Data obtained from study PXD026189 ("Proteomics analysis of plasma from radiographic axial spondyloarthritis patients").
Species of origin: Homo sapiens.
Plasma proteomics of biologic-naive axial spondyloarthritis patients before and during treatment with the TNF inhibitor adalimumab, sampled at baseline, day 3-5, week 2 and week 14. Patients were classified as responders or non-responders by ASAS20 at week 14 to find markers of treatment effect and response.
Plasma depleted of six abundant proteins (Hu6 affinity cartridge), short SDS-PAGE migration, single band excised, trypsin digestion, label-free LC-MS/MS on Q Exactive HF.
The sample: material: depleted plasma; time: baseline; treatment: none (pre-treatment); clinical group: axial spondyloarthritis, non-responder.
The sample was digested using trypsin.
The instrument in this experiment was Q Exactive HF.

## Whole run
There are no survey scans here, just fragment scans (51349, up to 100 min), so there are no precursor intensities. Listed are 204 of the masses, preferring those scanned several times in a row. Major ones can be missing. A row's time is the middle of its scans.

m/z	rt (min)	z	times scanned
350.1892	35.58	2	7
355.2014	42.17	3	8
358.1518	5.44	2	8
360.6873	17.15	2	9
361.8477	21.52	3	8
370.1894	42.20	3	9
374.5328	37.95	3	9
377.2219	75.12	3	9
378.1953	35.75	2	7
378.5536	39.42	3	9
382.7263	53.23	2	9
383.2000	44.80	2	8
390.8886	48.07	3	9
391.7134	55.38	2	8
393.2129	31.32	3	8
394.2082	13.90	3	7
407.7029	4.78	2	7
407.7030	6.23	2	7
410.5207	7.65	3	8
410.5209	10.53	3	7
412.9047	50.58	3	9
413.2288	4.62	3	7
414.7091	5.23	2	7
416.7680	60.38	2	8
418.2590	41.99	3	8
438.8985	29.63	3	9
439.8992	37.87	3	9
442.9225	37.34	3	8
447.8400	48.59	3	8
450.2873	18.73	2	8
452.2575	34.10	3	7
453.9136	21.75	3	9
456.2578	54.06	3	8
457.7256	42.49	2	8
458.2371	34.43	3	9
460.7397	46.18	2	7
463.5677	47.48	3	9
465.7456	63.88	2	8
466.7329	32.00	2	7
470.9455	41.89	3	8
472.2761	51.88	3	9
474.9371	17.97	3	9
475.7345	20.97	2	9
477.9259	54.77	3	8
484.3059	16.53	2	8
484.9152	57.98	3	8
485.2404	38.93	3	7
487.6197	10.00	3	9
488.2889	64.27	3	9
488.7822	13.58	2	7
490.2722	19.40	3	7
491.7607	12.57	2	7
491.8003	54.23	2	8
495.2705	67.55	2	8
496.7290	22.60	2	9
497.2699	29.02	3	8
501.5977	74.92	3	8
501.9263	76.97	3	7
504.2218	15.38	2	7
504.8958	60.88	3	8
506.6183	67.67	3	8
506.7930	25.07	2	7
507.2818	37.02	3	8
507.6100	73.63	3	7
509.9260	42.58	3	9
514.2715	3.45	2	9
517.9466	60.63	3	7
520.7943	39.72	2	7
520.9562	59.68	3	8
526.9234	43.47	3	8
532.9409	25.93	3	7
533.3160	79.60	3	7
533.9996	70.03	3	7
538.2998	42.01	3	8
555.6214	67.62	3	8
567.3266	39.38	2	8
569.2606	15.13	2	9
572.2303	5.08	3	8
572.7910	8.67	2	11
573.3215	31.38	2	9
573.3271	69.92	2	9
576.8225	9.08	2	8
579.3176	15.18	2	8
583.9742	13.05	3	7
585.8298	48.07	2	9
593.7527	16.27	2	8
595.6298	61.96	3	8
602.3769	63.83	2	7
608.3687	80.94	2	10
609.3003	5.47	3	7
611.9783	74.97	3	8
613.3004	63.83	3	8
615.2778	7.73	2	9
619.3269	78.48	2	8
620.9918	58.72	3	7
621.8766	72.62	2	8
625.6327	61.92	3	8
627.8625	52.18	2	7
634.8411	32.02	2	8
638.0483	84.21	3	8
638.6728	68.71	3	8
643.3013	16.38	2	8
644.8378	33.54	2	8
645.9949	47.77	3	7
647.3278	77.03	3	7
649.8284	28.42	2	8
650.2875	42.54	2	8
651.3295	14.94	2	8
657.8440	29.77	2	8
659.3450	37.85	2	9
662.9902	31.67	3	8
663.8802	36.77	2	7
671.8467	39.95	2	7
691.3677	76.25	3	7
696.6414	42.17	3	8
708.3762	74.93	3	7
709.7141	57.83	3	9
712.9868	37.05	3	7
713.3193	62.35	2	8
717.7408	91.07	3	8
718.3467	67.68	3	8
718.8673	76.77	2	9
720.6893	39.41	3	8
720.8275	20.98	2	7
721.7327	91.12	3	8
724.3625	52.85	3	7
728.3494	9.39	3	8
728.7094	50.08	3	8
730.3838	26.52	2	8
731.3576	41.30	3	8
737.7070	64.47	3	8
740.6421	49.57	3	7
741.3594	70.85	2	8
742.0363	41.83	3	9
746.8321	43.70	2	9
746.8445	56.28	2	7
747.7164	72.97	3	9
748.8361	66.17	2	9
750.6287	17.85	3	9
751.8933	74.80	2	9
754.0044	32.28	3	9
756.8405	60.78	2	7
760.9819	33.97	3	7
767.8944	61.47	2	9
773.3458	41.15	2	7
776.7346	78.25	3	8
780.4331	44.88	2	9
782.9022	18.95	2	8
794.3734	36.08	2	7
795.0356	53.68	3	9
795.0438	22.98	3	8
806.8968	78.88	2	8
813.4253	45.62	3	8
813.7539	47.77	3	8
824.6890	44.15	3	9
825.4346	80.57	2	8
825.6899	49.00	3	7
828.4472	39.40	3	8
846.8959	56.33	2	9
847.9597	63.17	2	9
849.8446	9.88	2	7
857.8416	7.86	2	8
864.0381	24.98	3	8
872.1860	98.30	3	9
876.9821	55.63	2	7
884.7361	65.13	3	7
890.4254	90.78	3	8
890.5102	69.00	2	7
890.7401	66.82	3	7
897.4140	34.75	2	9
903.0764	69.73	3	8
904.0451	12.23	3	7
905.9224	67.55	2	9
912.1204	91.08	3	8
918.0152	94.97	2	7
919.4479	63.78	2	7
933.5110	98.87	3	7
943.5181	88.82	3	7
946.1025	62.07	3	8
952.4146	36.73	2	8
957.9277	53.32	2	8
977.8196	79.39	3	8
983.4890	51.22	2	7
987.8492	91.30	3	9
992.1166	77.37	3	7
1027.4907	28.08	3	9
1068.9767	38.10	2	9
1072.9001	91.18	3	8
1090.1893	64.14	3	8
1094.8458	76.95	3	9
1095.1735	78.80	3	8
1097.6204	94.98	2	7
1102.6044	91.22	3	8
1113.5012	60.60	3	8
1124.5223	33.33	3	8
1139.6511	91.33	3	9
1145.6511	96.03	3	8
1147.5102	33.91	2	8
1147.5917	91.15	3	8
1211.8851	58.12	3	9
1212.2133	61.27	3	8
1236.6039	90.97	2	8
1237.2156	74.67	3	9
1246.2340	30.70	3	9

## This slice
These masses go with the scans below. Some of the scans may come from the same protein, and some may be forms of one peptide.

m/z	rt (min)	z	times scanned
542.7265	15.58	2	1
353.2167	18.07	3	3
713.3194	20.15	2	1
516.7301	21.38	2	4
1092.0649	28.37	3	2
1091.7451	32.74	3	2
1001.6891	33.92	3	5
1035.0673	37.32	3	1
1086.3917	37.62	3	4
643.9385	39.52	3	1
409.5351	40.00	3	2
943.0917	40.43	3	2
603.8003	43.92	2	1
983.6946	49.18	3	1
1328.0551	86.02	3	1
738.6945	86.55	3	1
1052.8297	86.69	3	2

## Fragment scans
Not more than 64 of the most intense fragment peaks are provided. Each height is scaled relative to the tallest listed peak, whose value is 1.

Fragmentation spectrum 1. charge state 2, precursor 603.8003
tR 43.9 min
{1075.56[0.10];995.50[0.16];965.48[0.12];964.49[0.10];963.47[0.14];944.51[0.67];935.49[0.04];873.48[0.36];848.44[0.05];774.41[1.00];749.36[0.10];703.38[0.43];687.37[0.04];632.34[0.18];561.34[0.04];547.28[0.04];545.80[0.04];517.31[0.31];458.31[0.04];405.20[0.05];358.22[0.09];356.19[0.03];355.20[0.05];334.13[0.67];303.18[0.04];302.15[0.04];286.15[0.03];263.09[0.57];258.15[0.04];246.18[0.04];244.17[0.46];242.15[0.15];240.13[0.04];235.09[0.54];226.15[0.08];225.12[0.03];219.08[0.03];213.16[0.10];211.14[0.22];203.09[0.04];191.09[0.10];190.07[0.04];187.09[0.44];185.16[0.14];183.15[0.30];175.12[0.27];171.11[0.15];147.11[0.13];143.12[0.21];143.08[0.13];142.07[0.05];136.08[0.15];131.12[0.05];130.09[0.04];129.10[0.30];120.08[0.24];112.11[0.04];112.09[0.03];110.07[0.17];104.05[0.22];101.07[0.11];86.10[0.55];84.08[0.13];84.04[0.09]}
Peaks accounted for:
ion	m/z
y_1 +R	175.12
y_2 +Q	303.18
y_4 +TL	517.31
y_5 +D	632.34
y_6 +A	703.38
y_7 +A	774.41
y_8 +V	873.48
y_9 +A	944.51
y_10 +M	1075.56
b_2 +MM	263.09
b_3 +A	334.13
y_2-17	286.15
a_2	235.09
internal AA	143.08
internal AV-28	143.12
internal AV	171.11
internal MA	203.09
internal LQ	242.15
internal MAV	302.15
imm(Q-17)	84.04
imm(L/I)	86.10
imm(Q)	101.07
imm(M)	104.05
imm(R-17)	112.09
Best candidate: MMAVAADTLQR
Assignment confidence: very strong
Source protein: Beta-Ala-His dipeptidase (CNDP1, Q96KN2)

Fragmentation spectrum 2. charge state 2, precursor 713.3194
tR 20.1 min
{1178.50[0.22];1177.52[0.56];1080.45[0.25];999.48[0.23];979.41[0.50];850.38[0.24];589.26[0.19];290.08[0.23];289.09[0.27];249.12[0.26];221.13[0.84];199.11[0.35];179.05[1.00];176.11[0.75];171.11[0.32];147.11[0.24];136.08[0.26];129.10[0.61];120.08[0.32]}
Peaks accounted for:
ion	m/z
y_1 +C[Carbamidomethyl]	179.05
y_7	850.38
y_8 +E	979.41
y_9 +T	1080.45
y_10 +P	1177.52
y_10^2+	589.26
b_2 +FT	249.12
y_2-18	289.09
y_2-17	290.08
a_2	221.13
internal TP-28	171.11
internal TP	199.11
imm(F)	120.08
Best candidate: FTPTETNKAEQC[Carbamidomethyl]
Assignment confidence: strong
Source protein: Complement component C9 (C9, P02748)

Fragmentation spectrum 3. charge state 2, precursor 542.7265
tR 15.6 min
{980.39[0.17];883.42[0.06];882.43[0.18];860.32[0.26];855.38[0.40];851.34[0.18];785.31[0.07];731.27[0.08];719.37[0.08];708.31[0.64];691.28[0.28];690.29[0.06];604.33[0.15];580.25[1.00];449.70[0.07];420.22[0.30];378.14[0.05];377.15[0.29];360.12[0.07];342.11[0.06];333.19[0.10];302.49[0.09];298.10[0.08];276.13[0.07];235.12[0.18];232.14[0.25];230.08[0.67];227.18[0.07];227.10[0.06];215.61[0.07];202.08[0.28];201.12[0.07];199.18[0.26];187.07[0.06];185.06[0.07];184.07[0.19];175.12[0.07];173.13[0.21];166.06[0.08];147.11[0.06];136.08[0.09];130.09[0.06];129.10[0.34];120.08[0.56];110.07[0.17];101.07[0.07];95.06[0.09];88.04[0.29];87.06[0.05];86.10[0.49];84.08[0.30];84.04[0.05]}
Peaks accounted for:
ion	m/z
y_1 +R	175.12
y_2 +G	232.14
y_3 +T	333.19
y_4 +S	420.22
y_5 +C[Carbamidomethyl]	580.25
y_6 +Q	708.31
y_7 +F	855.38
b_2 +ND	230.08
b_3 +F	377.15
y_6-18	690.29
y_6-17	691.28
b_3-17	360.12
a_1	87.06
a_2	202.08
internal FQ	276.13
imm(Q-17)	84.04
imm(D)	88.04
imm(Q)	101.07
imm(F)	120.08
Best candidate: NDFQC[Carbamidomethyl]STGR
Assignment confidence: very strong
Source protein: Complement component C9 (C9, P02748)

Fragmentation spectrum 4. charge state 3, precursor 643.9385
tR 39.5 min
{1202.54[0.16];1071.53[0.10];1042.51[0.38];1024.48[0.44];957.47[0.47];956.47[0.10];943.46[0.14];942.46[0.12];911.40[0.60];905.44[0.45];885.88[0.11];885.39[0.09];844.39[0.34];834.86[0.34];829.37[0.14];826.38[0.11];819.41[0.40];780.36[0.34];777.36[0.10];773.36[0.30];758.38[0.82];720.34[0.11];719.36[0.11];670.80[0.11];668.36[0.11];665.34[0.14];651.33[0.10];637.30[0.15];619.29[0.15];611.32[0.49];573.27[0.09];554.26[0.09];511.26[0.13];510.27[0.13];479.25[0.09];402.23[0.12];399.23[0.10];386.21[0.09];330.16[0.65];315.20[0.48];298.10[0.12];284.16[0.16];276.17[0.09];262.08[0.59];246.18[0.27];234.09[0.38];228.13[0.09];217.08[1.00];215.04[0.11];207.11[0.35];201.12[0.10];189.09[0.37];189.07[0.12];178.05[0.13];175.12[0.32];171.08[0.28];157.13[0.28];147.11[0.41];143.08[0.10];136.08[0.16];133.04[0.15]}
Peaks accounted for:
ion	m/z
y_1 +R	175.12
y_2 +T	276.17
y_4 +YA	510.27
y_5 +T	611.32
y_6 +F	758.38
y_7 +F	905.44
y_8 +H	1042.51
y_9 +C[Carbamidomethyl]	1202.54
y_12^2+ +DVH	777.36
y_13^2+ +D	834.86
y_14^2+ +T	885.39
b_2 +C[Carbamidomethyl]T	262.08
y_8-18	1024.48
a_1	133.04
a_2	234.09
imm(Y)	136.08
Best candidate: C[Carbamidomethyl]TDDVHC[Carbamidomethyl]HFFTYATR
Assignment confidence: very strong
Source protein: Coagulation factor XI (F11, P03951)

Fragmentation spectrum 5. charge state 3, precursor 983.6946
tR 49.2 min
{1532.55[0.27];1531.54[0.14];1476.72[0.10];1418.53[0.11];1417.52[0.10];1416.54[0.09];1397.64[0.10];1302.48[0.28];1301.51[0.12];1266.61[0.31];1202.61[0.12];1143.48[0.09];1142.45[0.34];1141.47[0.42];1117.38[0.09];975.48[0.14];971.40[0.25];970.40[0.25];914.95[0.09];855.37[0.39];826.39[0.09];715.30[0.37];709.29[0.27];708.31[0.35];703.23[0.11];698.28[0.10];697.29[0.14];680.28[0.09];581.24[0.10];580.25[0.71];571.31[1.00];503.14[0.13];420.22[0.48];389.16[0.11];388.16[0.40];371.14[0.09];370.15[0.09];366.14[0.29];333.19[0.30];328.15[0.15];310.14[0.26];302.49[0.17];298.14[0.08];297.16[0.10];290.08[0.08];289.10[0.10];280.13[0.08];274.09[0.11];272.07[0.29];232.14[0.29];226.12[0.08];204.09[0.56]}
Peaks accounted for:
ion	m/z
y_2 +GR	232.14
y_3 +T	333.19
y_4 +S	420.22
y_5 +C[Carbamidomethyl]	580.25
y_6 +Q	708.31
y_7 +F	855.37
y_8 +D	970.40
y_10 +GN[Deamidated]	1142.45
y_11 +C[Carbamidomethyl]	1302.48
y_12 +D	1417.52
y_13 +D	1532.55
y_19^2+	1117.38
b_2 +QC[Carbamidomethyl]	289.10
b_3 +V	388.16
b_6 +PTE	715.30
b_12	1416.54
b_13 +D	1531.54
b_2-17	272.07
b_3-18	370.15
b_3-17	371.14
b_6-18	697.29
b_6-17	698.28
internal C[Carbamidomethyl]E	290.08
internal PTE-18	310.14
internal PTE	328.15
y_8 isotope	971.40
y_12 isotope	1418.53
Best candidate: QC[Carbamidomethyl]VPTEPC[Carbamidomethyl]EDAEDDC[Carbamidomethyl]GN[Deamidated]DFQC[Carbamidomethyl]STGR isolated at M+1
Assignment confidence: strong
Source protein: Complement component C9 (C9, P02748)

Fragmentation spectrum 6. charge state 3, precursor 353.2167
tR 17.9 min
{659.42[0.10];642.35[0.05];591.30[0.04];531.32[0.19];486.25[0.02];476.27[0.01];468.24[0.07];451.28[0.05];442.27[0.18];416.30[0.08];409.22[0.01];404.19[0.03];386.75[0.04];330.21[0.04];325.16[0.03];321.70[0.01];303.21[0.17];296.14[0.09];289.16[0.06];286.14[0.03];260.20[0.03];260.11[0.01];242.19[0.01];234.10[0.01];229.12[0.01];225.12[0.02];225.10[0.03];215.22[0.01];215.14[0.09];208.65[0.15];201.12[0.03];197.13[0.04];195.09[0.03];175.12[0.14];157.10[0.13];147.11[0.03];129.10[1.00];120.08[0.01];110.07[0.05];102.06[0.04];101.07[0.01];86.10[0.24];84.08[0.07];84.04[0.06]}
Peaks accounted for:
ion	m/z
y_1 +R	175.12
y_2 +K	303.21
y_3 +I	416.30
y_3^2+	208.65
y_4 +D	531.32
y_5 +K	659.42
y_5^2+	330.21
y_6^2+ +L	386.75
y_7^2+ +E	451.28
b_2 +GV	157.10
b_3 +E	286.14
b_6 +LKD	642.35
b_8^2+ +IK	442.27
y_5-17^2+	321.70
a_2	129.10
internal VE-28	201.12
internal VE	229.12
internal LK	242.19
imm(E-18)	84.04
imm(K-17)	84.08
imm(L/I)	86.10
imm(E)	102.06
Best candidate: GVELKDIKR
Assignment confidence: very strong
Source protein: Complement component C9 (C9, P02748)

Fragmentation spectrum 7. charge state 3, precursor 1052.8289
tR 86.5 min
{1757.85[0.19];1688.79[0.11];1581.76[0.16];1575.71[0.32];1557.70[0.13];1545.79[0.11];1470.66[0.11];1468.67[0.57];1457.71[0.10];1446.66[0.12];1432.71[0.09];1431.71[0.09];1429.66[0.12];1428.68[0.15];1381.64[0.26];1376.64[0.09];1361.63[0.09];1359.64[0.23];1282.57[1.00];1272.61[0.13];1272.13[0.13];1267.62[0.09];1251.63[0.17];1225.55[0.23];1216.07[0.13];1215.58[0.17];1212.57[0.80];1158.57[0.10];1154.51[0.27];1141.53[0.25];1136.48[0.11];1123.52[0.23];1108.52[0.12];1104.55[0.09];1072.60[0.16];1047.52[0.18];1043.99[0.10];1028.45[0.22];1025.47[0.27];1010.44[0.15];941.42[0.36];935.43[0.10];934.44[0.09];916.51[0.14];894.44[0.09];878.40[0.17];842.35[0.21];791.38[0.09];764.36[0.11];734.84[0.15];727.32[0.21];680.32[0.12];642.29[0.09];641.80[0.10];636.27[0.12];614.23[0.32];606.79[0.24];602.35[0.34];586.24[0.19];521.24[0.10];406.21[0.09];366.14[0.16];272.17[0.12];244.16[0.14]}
Peaks accounted for:
ion	m/z
y_3 +C[Carbamidomethyl]VK	406.21
y_4 +D	521.24
y_5 +D	636.27
y_6 +K	764.36
y_7 +N	878.40
y_8 +F	1025.47
y_9 +E	1154.51
y_10 +A	1225.55
y_11 +G	1282.57
y_11^2+	641.80
y_12 +V	1381.64
y_13 +S	1468.67
y_13^2+	734.84
y_14 +I	1581.76
y_14^2+	791.38
y_20^2+	1108.52
y_22^2+ +DV	1215.58
y_23^2+ +L	1272.13
b_5	614.23
b_6 +L	727.32
b_7 +D	842.35
b_8 +V	941.42
b_9 +S	1028.45
b_10 +L	1141.53
b_11 +A	1212.57
b_11^2+	606.79
b_12 +F	1359.64
b_12^2+	680.32
b_13 +S	1446.66
b_14 +E	1575.71
b_15 +I	1688.79
b_9-18	1010.44
b_10-18	1123.52
b_13-18	1428.68
b_14-18	1557.70
a_5	586.24
Best candidate: C[Pyro-carbamidomethyl]LGYHLDVSLAFSEISVGAEFNKDDC[Carbamidomethyl]VK
Assignment confidence: moderate
Source protein: Complement component C9 (C9, P02748), if the peptide is right

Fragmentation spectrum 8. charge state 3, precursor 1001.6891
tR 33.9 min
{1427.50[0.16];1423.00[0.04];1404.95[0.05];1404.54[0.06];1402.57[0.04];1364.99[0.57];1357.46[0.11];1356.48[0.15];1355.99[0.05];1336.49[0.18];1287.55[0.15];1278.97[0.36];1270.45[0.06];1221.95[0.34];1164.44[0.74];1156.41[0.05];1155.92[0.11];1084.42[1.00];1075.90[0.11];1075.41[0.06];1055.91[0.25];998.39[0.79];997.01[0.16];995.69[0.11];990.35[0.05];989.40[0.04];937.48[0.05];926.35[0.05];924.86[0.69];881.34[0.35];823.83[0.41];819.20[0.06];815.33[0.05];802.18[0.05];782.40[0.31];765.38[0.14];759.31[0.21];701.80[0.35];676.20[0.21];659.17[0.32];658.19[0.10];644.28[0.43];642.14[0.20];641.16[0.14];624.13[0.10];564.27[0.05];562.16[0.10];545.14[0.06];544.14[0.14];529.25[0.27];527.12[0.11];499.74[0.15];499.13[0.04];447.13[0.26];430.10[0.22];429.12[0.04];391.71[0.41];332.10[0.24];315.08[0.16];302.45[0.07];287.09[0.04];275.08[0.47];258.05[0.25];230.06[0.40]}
Peaks accounted for:
ion	m/z
y_4	529.25
y_6 +PR	782.40
y_6^2+	391.71
y_8^2+ +SE	499.74
y_9^2+ +E	564.27
y_10 +C[Carbamidomethyl]	1287.55
y_10^2+	644.28
y_11 +D	1402.57
y_11^2+	701.80
y_12^2+ +D	759.31
y_13^2+ +E	823.83
y_14^2+ +D	881.34
y_15^2+ +S	924.86
y_16^2+ +F	998.39
y_17^2+ +D	1055.91
y_18^2+ +G	1084.42
y_19^2+ +C[Carbamidomethyl]	1164.44
y_20^2+ +D	1221.95
y_21^2+ +N	1278.97
y_22^2+ +D	1336.49
y_23^2+ +G	1364.99
b_2 +C[Carbamidomethyl]N	275.08
b_3 +G	332.10
b_4 +D	447.13
b_6 +ND	676.20
y_6-17	765.38
y_13-17^2+	815.33
y_16-18^2+	989.40
y_18-18^2+	1075.41
y_18-17^2+	1075.90
y_19-17^2+	1155.92
y_21-17^2+	1270.45
y_23-18^2+	1355.99
y_23-17^2+	1356.48
b_2-17	258.05
b_3-17	315.08
b_4-18	429.12
b_4-17	430.10
b_5-17	544.14
b_6-18	658.19
b_6-17	659.17
b_7-17	819.20
precursor-18^3+	995.69
Best candidate: C[Carbamidomethyl]NGDNDC[Carbamidomethyl]GDFSDEDDC[Carbamidomethyl]ESEPRPPC[Carbamidomethyl]R
Assignment confidence: very strong
Source protein: Complement component C9 (C9, P02748)

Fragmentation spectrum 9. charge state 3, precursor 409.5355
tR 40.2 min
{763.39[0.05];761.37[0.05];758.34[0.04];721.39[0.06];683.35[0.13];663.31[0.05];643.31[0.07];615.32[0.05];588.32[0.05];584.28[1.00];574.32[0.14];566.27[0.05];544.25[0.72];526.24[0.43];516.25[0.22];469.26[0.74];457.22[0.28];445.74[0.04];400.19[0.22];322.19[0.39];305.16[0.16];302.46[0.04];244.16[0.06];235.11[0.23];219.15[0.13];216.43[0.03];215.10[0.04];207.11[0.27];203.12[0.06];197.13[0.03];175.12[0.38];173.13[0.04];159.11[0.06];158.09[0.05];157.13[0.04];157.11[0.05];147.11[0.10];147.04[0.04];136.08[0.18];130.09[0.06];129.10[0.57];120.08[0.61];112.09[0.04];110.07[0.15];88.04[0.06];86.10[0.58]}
Peaks accounted for:
ion	m/z
y_1 +R	175.12
y_2 +F	322.19
y_3 +F	469.26
y_4 +D	584.28
y_5 +V	683.35
b_3 +RQD	400.19
b_4 +G	457.22
b_5 +S	544.25
b_6 +V	643.31
b_7 +D	758.34
y_1-18	157.11
y_1-17	158.09
y_2-17	305.16
y_4-18	566.27
b_5-18	526.24
a_5	516.25
a_6	615.32
internal VD	215.10
imm(D)	88.04
imm(R-17)	112.09
imm(F)	120.08
Best candidate: RQDGSVDFFR
Assignment confidence: very strong
Source protein: Ficolin-3 (FCN3, O75636)

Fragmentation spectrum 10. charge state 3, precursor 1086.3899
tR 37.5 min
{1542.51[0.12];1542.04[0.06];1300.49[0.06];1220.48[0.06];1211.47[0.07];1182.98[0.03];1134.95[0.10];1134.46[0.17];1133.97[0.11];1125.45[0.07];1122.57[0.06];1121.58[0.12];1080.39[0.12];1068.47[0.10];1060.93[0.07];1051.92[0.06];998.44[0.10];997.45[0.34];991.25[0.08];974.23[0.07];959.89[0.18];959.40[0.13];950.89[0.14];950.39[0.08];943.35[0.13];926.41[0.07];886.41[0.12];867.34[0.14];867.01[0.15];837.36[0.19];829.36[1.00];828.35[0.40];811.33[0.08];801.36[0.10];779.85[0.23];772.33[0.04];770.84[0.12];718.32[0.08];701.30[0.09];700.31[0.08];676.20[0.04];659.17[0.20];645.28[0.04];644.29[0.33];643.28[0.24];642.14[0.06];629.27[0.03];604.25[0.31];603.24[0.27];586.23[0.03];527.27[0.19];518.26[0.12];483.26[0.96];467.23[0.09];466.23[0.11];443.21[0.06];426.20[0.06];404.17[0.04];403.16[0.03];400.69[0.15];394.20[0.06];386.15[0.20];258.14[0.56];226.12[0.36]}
Peaks accounted for:
ion	m/z
y_6^2+	400.69
y_8^2+ +PR	527.27
y_12^2+	779.85
y_13^2+ +D	837.36
y_15^2+ +ED	959.40
y_18^2+ +FSD	1133.97
b_6	659.17
b_9 +C[Carbamidomethyl]GD	991.25
b_26^2+	1542.04
y_8-18^2+	518.26
y_12-18^2+	770.84
y_13-18^2+	828.35
y_15-18^2+	950.39
y_15-17^2+	950.89
y_17-17^2+	1051.92
y_18-17^2+	1125.45
y_19-17^2+	1182.98
y_20-17^2+	1211.47
b_6-17	642.14
b_9-17	974.23
precursor-18^3+	1080.39
Best candidate: C[Carbamidomethyl]N[Ammonia-loss]GDNDC[Carbamidomethyl]GDFSDEDDC[Carbamidomethyl]ESEPRPPC[Carbamidomethyl]RDR
Assignment confidence: very weak
Runners-up: C[Carbamidomethyl]NGDN[Ammonia-loss]DC[Carbamidomethyl]GDFSDEDDC[Carbamidomethyl]ESEPRPPC[Carbamidomethyl]RDR, very weak
Source protein: Complement component C9 (C9, P02748), if the peptide is right

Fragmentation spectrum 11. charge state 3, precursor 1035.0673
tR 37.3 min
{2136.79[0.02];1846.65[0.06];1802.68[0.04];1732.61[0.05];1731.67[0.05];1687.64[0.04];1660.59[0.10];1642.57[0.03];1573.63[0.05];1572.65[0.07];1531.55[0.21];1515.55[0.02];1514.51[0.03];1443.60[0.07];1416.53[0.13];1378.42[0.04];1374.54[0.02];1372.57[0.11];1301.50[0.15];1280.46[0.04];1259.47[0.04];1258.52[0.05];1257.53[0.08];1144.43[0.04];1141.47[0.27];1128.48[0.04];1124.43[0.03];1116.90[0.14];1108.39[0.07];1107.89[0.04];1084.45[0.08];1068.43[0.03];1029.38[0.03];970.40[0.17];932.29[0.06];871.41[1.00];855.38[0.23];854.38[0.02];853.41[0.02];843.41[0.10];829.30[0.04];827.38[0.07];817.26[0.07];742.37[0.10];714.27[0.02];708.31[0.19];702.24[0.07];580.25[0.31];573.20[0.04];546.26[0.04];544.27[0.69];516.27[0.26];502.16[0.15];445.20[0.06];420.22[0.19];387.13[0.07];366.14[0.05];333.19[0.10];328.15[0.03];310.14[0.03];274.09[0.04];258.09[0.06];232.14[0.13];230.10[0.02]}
Compared with scan 3, the neutral mass is about 2018.74 Da heavier. Shared peaks include scan 3's y_2, y_3, y_4, y_5, y_6 and y_7.
Peaks accounted for:
ion	m/z
y_2 +GR	232.14
y_3 +T	333.19
y_4 +S	420.22
y_5 +C[Carbamidomethyl]	580.25
y_6 +Q	708.31
y_7 +F	855.38
y_8 +D	970.40
y_9 +N	1084.45
y_10 +G	1141.47
y_11 +C[Carbamidomethyl]	1301.50
y_12 +D	1416.53
y_13 +D	1531.55
y_14 +E	1660.59
y_16 +DA	1846.65
y_19^2+ +PC[Carbamidomethyl]E	1116.90
y_22^2+ +PTE	1280.46
b_3 +RQC[Carbamidomethyl]	445.20
b_4 +V	544.27
b_6 +PT	742.37
b_7 +E	871.41
b_9 +PC[Carbamidomethyl]	1128.48
b_10 +E	1257.53
b_11 +D	1372.57
b_12 +A	1443.60
b_13 +E	1572.65
b_15 +DD	1802.68
y_10-17	1124.43
y_13-17	1514.51
y_19-18^2+	1107.89
y_19-17^2+	1108.39
b_7-18	853.41
b_7-17	854.38
a_4	516.27
a_7	843.41
precursor-17^3+	1029.38
internal PC[Carbamidomethyl]-28	230.10
internal PC[Carbamidomethyl]	258.09
internal PTE-18	310.14
internal PTE	328.15
internal EPC[Carbamidomethyl]	387.13
internal PC[Carbamidomethyl]ED	502.16
internal PC[Carbamidomethyl]EDA	573.20
internal PC[Carbamidomethyl]EDAE	702.24
Best candidate: RQC[Carbamidomethyl]VPTEPC[Carbamidomethyl]EDAEDDC[Carbamidomethyl]GNDFQC[Carbamidomethyl]STGR
Assignment confidence: very strong
Source protein: Complement component C9 (C9, P02748)

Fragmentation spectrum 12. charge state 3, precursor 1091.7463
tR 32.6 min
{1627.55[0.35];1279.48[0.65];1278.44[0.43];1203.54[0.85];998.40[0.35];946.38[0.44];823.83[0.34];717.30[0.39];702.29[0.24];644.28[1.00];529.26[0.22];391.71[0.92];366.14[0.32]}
Relative to scan 8, this peptide measures about 270.17 Da heavier. The peaks in common include that scan's y_4, y_6^2+, y_10^2+, y_13^2+ and y_16^2+. Shifted by that mass: that scan's b_4 to 717.30 (b_6 here), b_6 to 946.38 (b_8 here).
Peaks accounted for:
ion	m/z
y_4	529.26
y_6^2+ +PR	391.71
y_10^2+	644.28
y_13^2+ +EDD	823.83
y_16^2+ +FSD	998.40
b_6	717.30
b_8 +ND	946.38
b_11 +C[Carbamidomethyl]GD	1278.44
b_14 +FSD	1627.55
Best candidate: LRC[Carbamidomethyl]N[Deamidated]GDNDC[Carbamidomethyl]GDFSDEDDC[Carbamidomethyl]ESEPRPPC[Carbamidomethyl]R
Assignment confidence: moderate
Runners-up: LRC[Carbamidomethyl]NGDN[Deamidated]DC[Carbamidomethyl]GDFSDEDDC[Carbamidomethyl]ESEPRPPC[Carbamidomethyl]R, very weak
Source protein: Complement component C9 (C9, P02748)

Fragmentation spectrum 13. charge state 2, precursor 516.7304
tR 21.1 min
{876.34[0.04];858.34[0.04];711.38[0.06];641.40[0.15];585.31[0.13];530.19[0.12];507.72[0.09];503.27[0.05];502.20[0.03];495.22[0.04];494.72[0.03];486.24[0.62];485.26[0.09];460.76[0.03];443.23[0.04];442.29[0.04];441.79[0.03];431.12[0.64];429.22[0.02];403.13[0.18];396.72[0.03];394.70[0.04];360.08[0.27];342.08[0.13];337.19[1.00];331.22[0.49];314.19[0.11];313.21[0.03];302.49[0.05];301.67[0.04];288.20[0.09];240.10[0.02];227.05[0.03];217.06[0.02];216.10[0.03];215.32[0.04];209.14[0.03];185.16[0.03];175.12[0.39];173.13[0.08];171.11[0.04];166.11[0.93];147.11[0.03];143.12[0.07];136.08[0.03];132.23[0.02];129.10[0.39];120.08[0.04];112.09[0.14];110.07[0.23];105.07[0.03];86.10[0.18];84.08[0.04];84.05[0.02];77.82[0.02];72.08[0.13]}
Peaks accounted for:
ion	m/z
y_1 +R	175.12
y_2 +R	331.22
y_4 +GD	503.27
y_5^2+ +V	301.67
y_6^2+ +A	337.19
y_7^2+ +D	394.70
b_3 +C[Pyro-carbamidomethyl]TD	360.08
b_4 +A	431.12
b_5 +V	530.19
b_8 +GDR	858.34
y_2-18	313.21
y_2-17	314.19
y_3-17	429.22
y_4-18	485.26
y_4-17	486.24
y_5-17	585.31
b_2-18	227.05
b_3-18	342.08
a_2	217.06
a_4	403.13
a_5	502.20
precursor-18^2+	507.72
internal AV-28	143.12
internal AV	171.11
imm(V)	72.08
imm(R-17)	112.09
Best candidate: C[Pyro-carbamidomethyl]TDAVGDRR
Assignment confidence: moderate
Source protein: Complement component C9 (C9, P02748), if the peptide is right

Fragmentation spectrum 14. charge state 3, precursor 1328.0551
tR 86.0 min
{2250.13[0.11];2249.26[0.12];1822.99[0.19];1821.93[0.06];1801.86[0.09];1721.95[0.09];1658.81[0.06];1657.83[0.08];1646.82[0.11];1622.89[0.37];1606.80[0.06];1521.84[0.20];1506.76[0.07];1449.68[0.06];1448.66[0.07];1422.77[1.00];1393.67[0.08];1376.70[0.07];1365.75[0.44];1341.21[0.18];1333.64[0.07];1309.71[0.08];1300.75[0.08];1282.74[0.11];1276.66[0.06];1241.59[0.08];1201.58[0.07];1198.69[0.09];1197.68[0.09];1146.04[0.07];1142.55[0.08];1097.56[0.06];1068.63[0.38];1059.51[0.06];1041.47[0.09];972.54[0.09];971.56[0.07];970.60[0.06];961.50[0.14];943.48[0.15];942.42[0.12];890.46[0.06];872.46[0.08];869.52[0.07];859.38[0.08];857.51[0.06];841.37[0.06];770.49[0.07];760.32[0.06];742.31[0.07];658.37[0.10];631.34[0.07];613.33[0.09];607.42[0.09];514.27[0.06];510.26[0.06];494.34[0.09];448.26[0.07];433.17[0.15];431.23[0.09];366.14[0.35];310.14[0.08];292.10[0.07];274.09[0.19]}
Peaks accounted for:
ion	m/z
y_5	658.37
y_8 +TLV	971.56
y_9 +P	1068.63
y_10 +E	1197.68
y_12 +PA	1365.75
y_13 +G	1422.77
y_14 +V	1521.84
y_15 +T	1622.89
y_16 +V	1721.95
y_17 +T	1822.99
y_21	2249.26
y_25^2+	1341.21
y_26^2+ +A	1376.70
b_5	494.34
b_6 +I	607.42
b_7 +Y	770.49
b_9 +TV	970.60
b_13	1300.75
b_13-18	1282.74
internal PGIY	431.23
internal PGYD	433.17
internal PGIYTV	631.34
y_10 isotope	1198.69
Best candidate: LLLPGIYTVSATAPGYDPETVTVTVGPAEPTLVNFHLK isolated at M+1
Assignment confidence: strong
Source protein: Carboxypeptidase N catalytic chain (CPN1, P15169)

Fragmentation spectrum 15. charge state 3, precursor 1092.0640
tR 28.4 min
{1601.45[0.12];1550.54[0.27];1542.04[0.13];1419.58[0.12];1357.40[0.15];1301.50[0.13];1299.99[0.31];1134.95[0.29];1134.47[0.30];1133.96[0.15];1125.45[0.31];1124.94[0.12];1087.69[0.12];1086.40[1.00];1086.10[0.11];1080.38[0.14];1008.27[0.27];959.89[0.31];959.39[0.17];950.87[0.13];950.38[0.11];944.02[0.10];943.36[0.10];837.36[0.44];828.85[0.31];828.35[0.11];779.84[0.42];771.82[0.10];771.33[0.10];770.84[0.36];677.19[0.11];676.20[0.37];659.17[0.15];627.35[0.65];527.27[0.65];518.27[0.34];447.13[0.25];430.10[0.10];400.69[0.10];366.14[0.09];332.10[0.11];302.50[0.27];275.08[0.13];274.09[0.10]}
Relative to scan 8, the neutral mass is about 271.12 Da heavier. The peaks in common include that scan's b_2, b_3, b_4 and b_6. Shifted by that mass, divided by the ion's charge: that scan's y_6^2+ to 527.27 (y_8^2+ here), y_10^2+ to 779.84 (y_12^2+ here), y_11^2+ to 837.36 (y_13^2+ here), y_13^2+ to 959.39 (y_15^2+ here), y_16^2+ to 1133.96 (y_18^2+ here).
Peaks accounted for:
ion	m/z
y_6^2+	400.69
y_8^2+ +PR	527.27
y_12^2+	779.84
y_13^2+ +D	837.36
y_15^2+ +ED	959.39
y_18^2+ +FSD	1133.96
y_21^2+ +C[Carbamidomethyl]GD	1299.99
b_2 +C[Carbamidomethyl]N	275.08
b_3 +G	332.10
b_4 +D	447.13
b_6 +ND	676.20
b_9 +C[Carbamidomethyl]GD	1008.27
b_12 +FSD	1357.40
b_14 +ED	1601.45
b_26^2+	1550.54
y_8-18^2+	518.27
y_12-18^2+	770.84
y_12-17^2+	771.33
y_13-18^2+	828.35
y_13-17^2+	828.85
y_15-18^2+	950.38
y_15-17^2+	950.87
y_18-18^2+	1124.94
y_18-17^2+	1125.45
b_4-17	430.10
b_6-17	659.17
b_26-17^2+	1542.04
precursor-17^3+	1086.40
y_15^2+ isotope	959.89
y_18^2+ isotope	1134.47
Best candidate: C[Carbamidomethyl]NGDNDC[Carbamidomethyl]GDFSDEDDC[Carbamidomethyl]ESEPRPPC[Carbamidomethyl]RDR
Assignment confidence: strong
Source protein: Complement component C9 (C9, P02748)

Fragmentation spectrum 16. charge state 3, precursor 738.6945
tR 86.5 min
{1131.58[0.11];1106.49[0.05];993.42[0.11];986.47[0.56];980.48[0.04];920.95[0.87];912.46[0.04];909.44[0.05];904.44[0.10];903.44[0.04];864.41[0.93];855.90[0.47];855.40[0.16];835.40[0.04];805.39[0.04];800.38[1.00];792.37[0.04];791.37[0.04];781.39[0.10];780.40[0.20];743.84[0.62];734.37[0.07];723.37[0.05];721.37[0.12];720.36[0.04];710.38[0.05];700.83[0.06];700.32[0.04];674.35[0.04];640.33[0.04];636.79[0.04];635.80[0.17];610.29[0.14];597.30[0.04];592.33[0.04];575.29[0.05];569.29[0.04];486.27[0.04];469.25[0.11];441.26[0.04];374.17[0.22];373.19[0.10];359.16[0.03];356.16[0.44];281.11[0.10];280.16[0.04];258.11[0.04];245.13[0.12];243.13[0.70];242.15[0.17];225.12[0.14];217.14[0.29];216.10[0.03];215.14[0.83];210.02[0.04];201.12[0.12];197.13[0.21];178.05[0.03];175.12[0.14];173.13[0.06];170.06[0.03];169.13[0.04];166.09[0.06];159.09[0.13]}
Peaks accounted for:
ion	m/z
y_1 +R	175.12
y_4 +FRN	592.33
y_5 +E	721.37
y_9^2+	635.80
y_10^2+ +E	700.32
y_11^2+ +S	743.84
y_12^2+ +L	800.38
y_13^2+ +Q	864.41
y_14^2+ +L	920.95
y_15^2+ +M	986.47
b_2 +EL	243.13
b_3 +M	374.17
y_7-17	993.42
y_8-17	1106.49
y_12-18^2+	791.37
y_13-18^2+	855.40
y_13-17^2+	855.90
b_2-18	225.12
b_3-18	356.16
b_4-18	469.25
b_5-18	597.30
b_6-18	710.38
a_2	215.14
internal LS-28	173.13
internal LS	201.12
internal LM-28	217.14
internal LQ	242.15
internal LM	245.13
internal MLQ	373.19
internal LMLQ	486.27
y_10^2+ isotope	700.83
Best candidate: ELMLQLSEFLC[Carbamidomethyl]EEFRNR
Assignment confidence: very strong
Source protein: Carboxypeptidase N catalytic chain (CPN1, P15169)

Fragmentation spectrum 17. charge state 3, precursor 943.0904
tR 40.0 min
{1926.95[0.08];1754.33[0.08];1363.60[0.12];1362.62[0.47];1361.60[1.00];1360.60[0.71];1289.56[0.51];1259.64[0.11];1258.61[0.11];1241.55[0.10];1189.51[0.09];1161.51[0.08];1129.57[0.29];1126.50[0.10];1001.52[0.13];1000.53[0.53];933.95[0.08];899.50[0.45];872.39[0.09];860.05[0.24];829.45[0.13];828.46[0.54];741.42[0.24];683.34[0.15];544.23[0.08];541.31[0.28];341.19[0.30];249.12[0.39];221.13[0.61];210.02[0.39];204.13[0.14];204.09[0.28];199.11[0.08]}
Peaks accounted for:
ion	m/z
y_2 +GK	204.13
y_3 +H	341.19
y_5 +SL	541.31
y_7 +SI	741.42
y_8 +S	828.46
y_9 +A	899.50
y_10 +T	1000.53
y_11 +E	1129.57
y_12 +E	1258.61
y_23^2+	1289.56
b_2 +FT	249.12
a_2	221.13
internal TP	199.11
Best candidate: FTPTETN[Deamidated]KAEQC[Carbamidomethyl]C[Carbamidomethyl]EETASSISLHGK isolated at M+1
Assignment confidence: moderate
Runners-up: FTPTETNKAEQ[Deamidated]C[Carbamidomethyl]C[Carbamidomethyl]EETASSISLHGK isolated at M+1, very weak
Source protein: Complement component C9 (C9, P02748)

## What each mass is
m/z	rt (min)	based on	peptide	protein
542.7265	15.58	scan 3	NDFQC[Carbamidomethyl]STGR	C9
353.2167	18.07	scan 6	GVELKDIKR	C9
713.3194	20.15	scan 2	FTPTETNKAEQC[Carbamidomethyl]	C9
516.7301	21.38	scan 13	C[Pyro-carbamidomethyl]TDAVGDRR (uncertain)	C9, if the peptide is right
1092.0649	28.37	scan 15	C[Carbamidomethyl]NGDNDC[Carbamidomethyl]GDFSDEDDC[Carbamidomethyl]ESEPRPPC[Carbamidomethyl]RDR	C9
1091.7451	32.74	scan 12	LRC[Carbamidomethyl]N[Deamidated]GDNDC[Carbamidomethyl]GDFSDEDDC[Carbamidomethyl]ESEPRPPC[Carbamidomethyl]R (site uncertain)	C9
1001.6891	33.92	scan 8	C[Carbamidomethyl]NGDNDC[Carbamidomethyl]GDFSDEDDC[Carbamidomethyl]ESEPRPPC[Carbamidomethyl]R	C9
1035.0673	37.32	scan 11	RQC[Carbamidomethyl]VPTEPC[Carbamidomethyl]EDAEDDC[Carbamidomethyl]GNDFQC[Carbamidomethyl]STGR	C9
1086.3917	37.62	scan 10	C[Carbamidomethyl]N[Ammonia-loss]GDNDC[Carbamidomethyl]GDFSDEDDC[Carbamidomethyl]ESEPRPPC[Carbamidomethyl]RDR (only a guess)	C9, if the peptide is right
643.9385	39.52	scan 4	C[Carbamidomethyl]TDDVHC[Carbamidomethyl]HFFTYATR	F11
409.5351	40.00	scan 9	RQDGSVDFFR	FCN3
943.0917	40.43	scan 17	FTPTETN[Deamidated]KAEQC[Carbamidomethyl]C[Carbamidomethyl]EETASSISLHGK isolated at M+1 (uncertain)	C9
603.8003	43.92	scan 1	MMAVAADTLQR	CNDP1
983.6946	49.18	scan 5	QC[Carbamidomethyl]VPTEPC[Carbamidomethyl]EDAEDDC[Carbamidomethyl]GN[Deamidated]DFQC[Carbamidomethyl]STGR isolated at M+1	C9
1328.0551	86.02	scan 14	LLLPGIYTVSATAPGYDPETVTVTVGPAEPTLVNFHLK isolated at M+1	CPN1
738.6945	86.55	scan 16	ELMLQLSEFLC[Carbamidomethyl]EEFRNR	CPN1
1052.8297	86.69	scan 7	C[Pyro-carbamidomethyl]LGYHLDVSLAFSEISVGAEFNKDDC[Carbamidomethyl]VK (uncertain)	C9, if the peptide is right

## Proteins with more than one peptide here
- Scans 2, 3, 5, 6, 8, 11, 12, 15 and 17: 9 peptides of Complement component C9 (C9, P02748). These scans cover residues 86-111, 117-145, 243-267 and 371-379 of its 559 residues. Scans 7, 10 and 13 may belong here too.
- Scans 14 and 16: 2 peptides of Carboxypeptidase N catalytic chain (CPN1, P15169). These scans cover residues 94-110 and 379-416 of its 458 residues.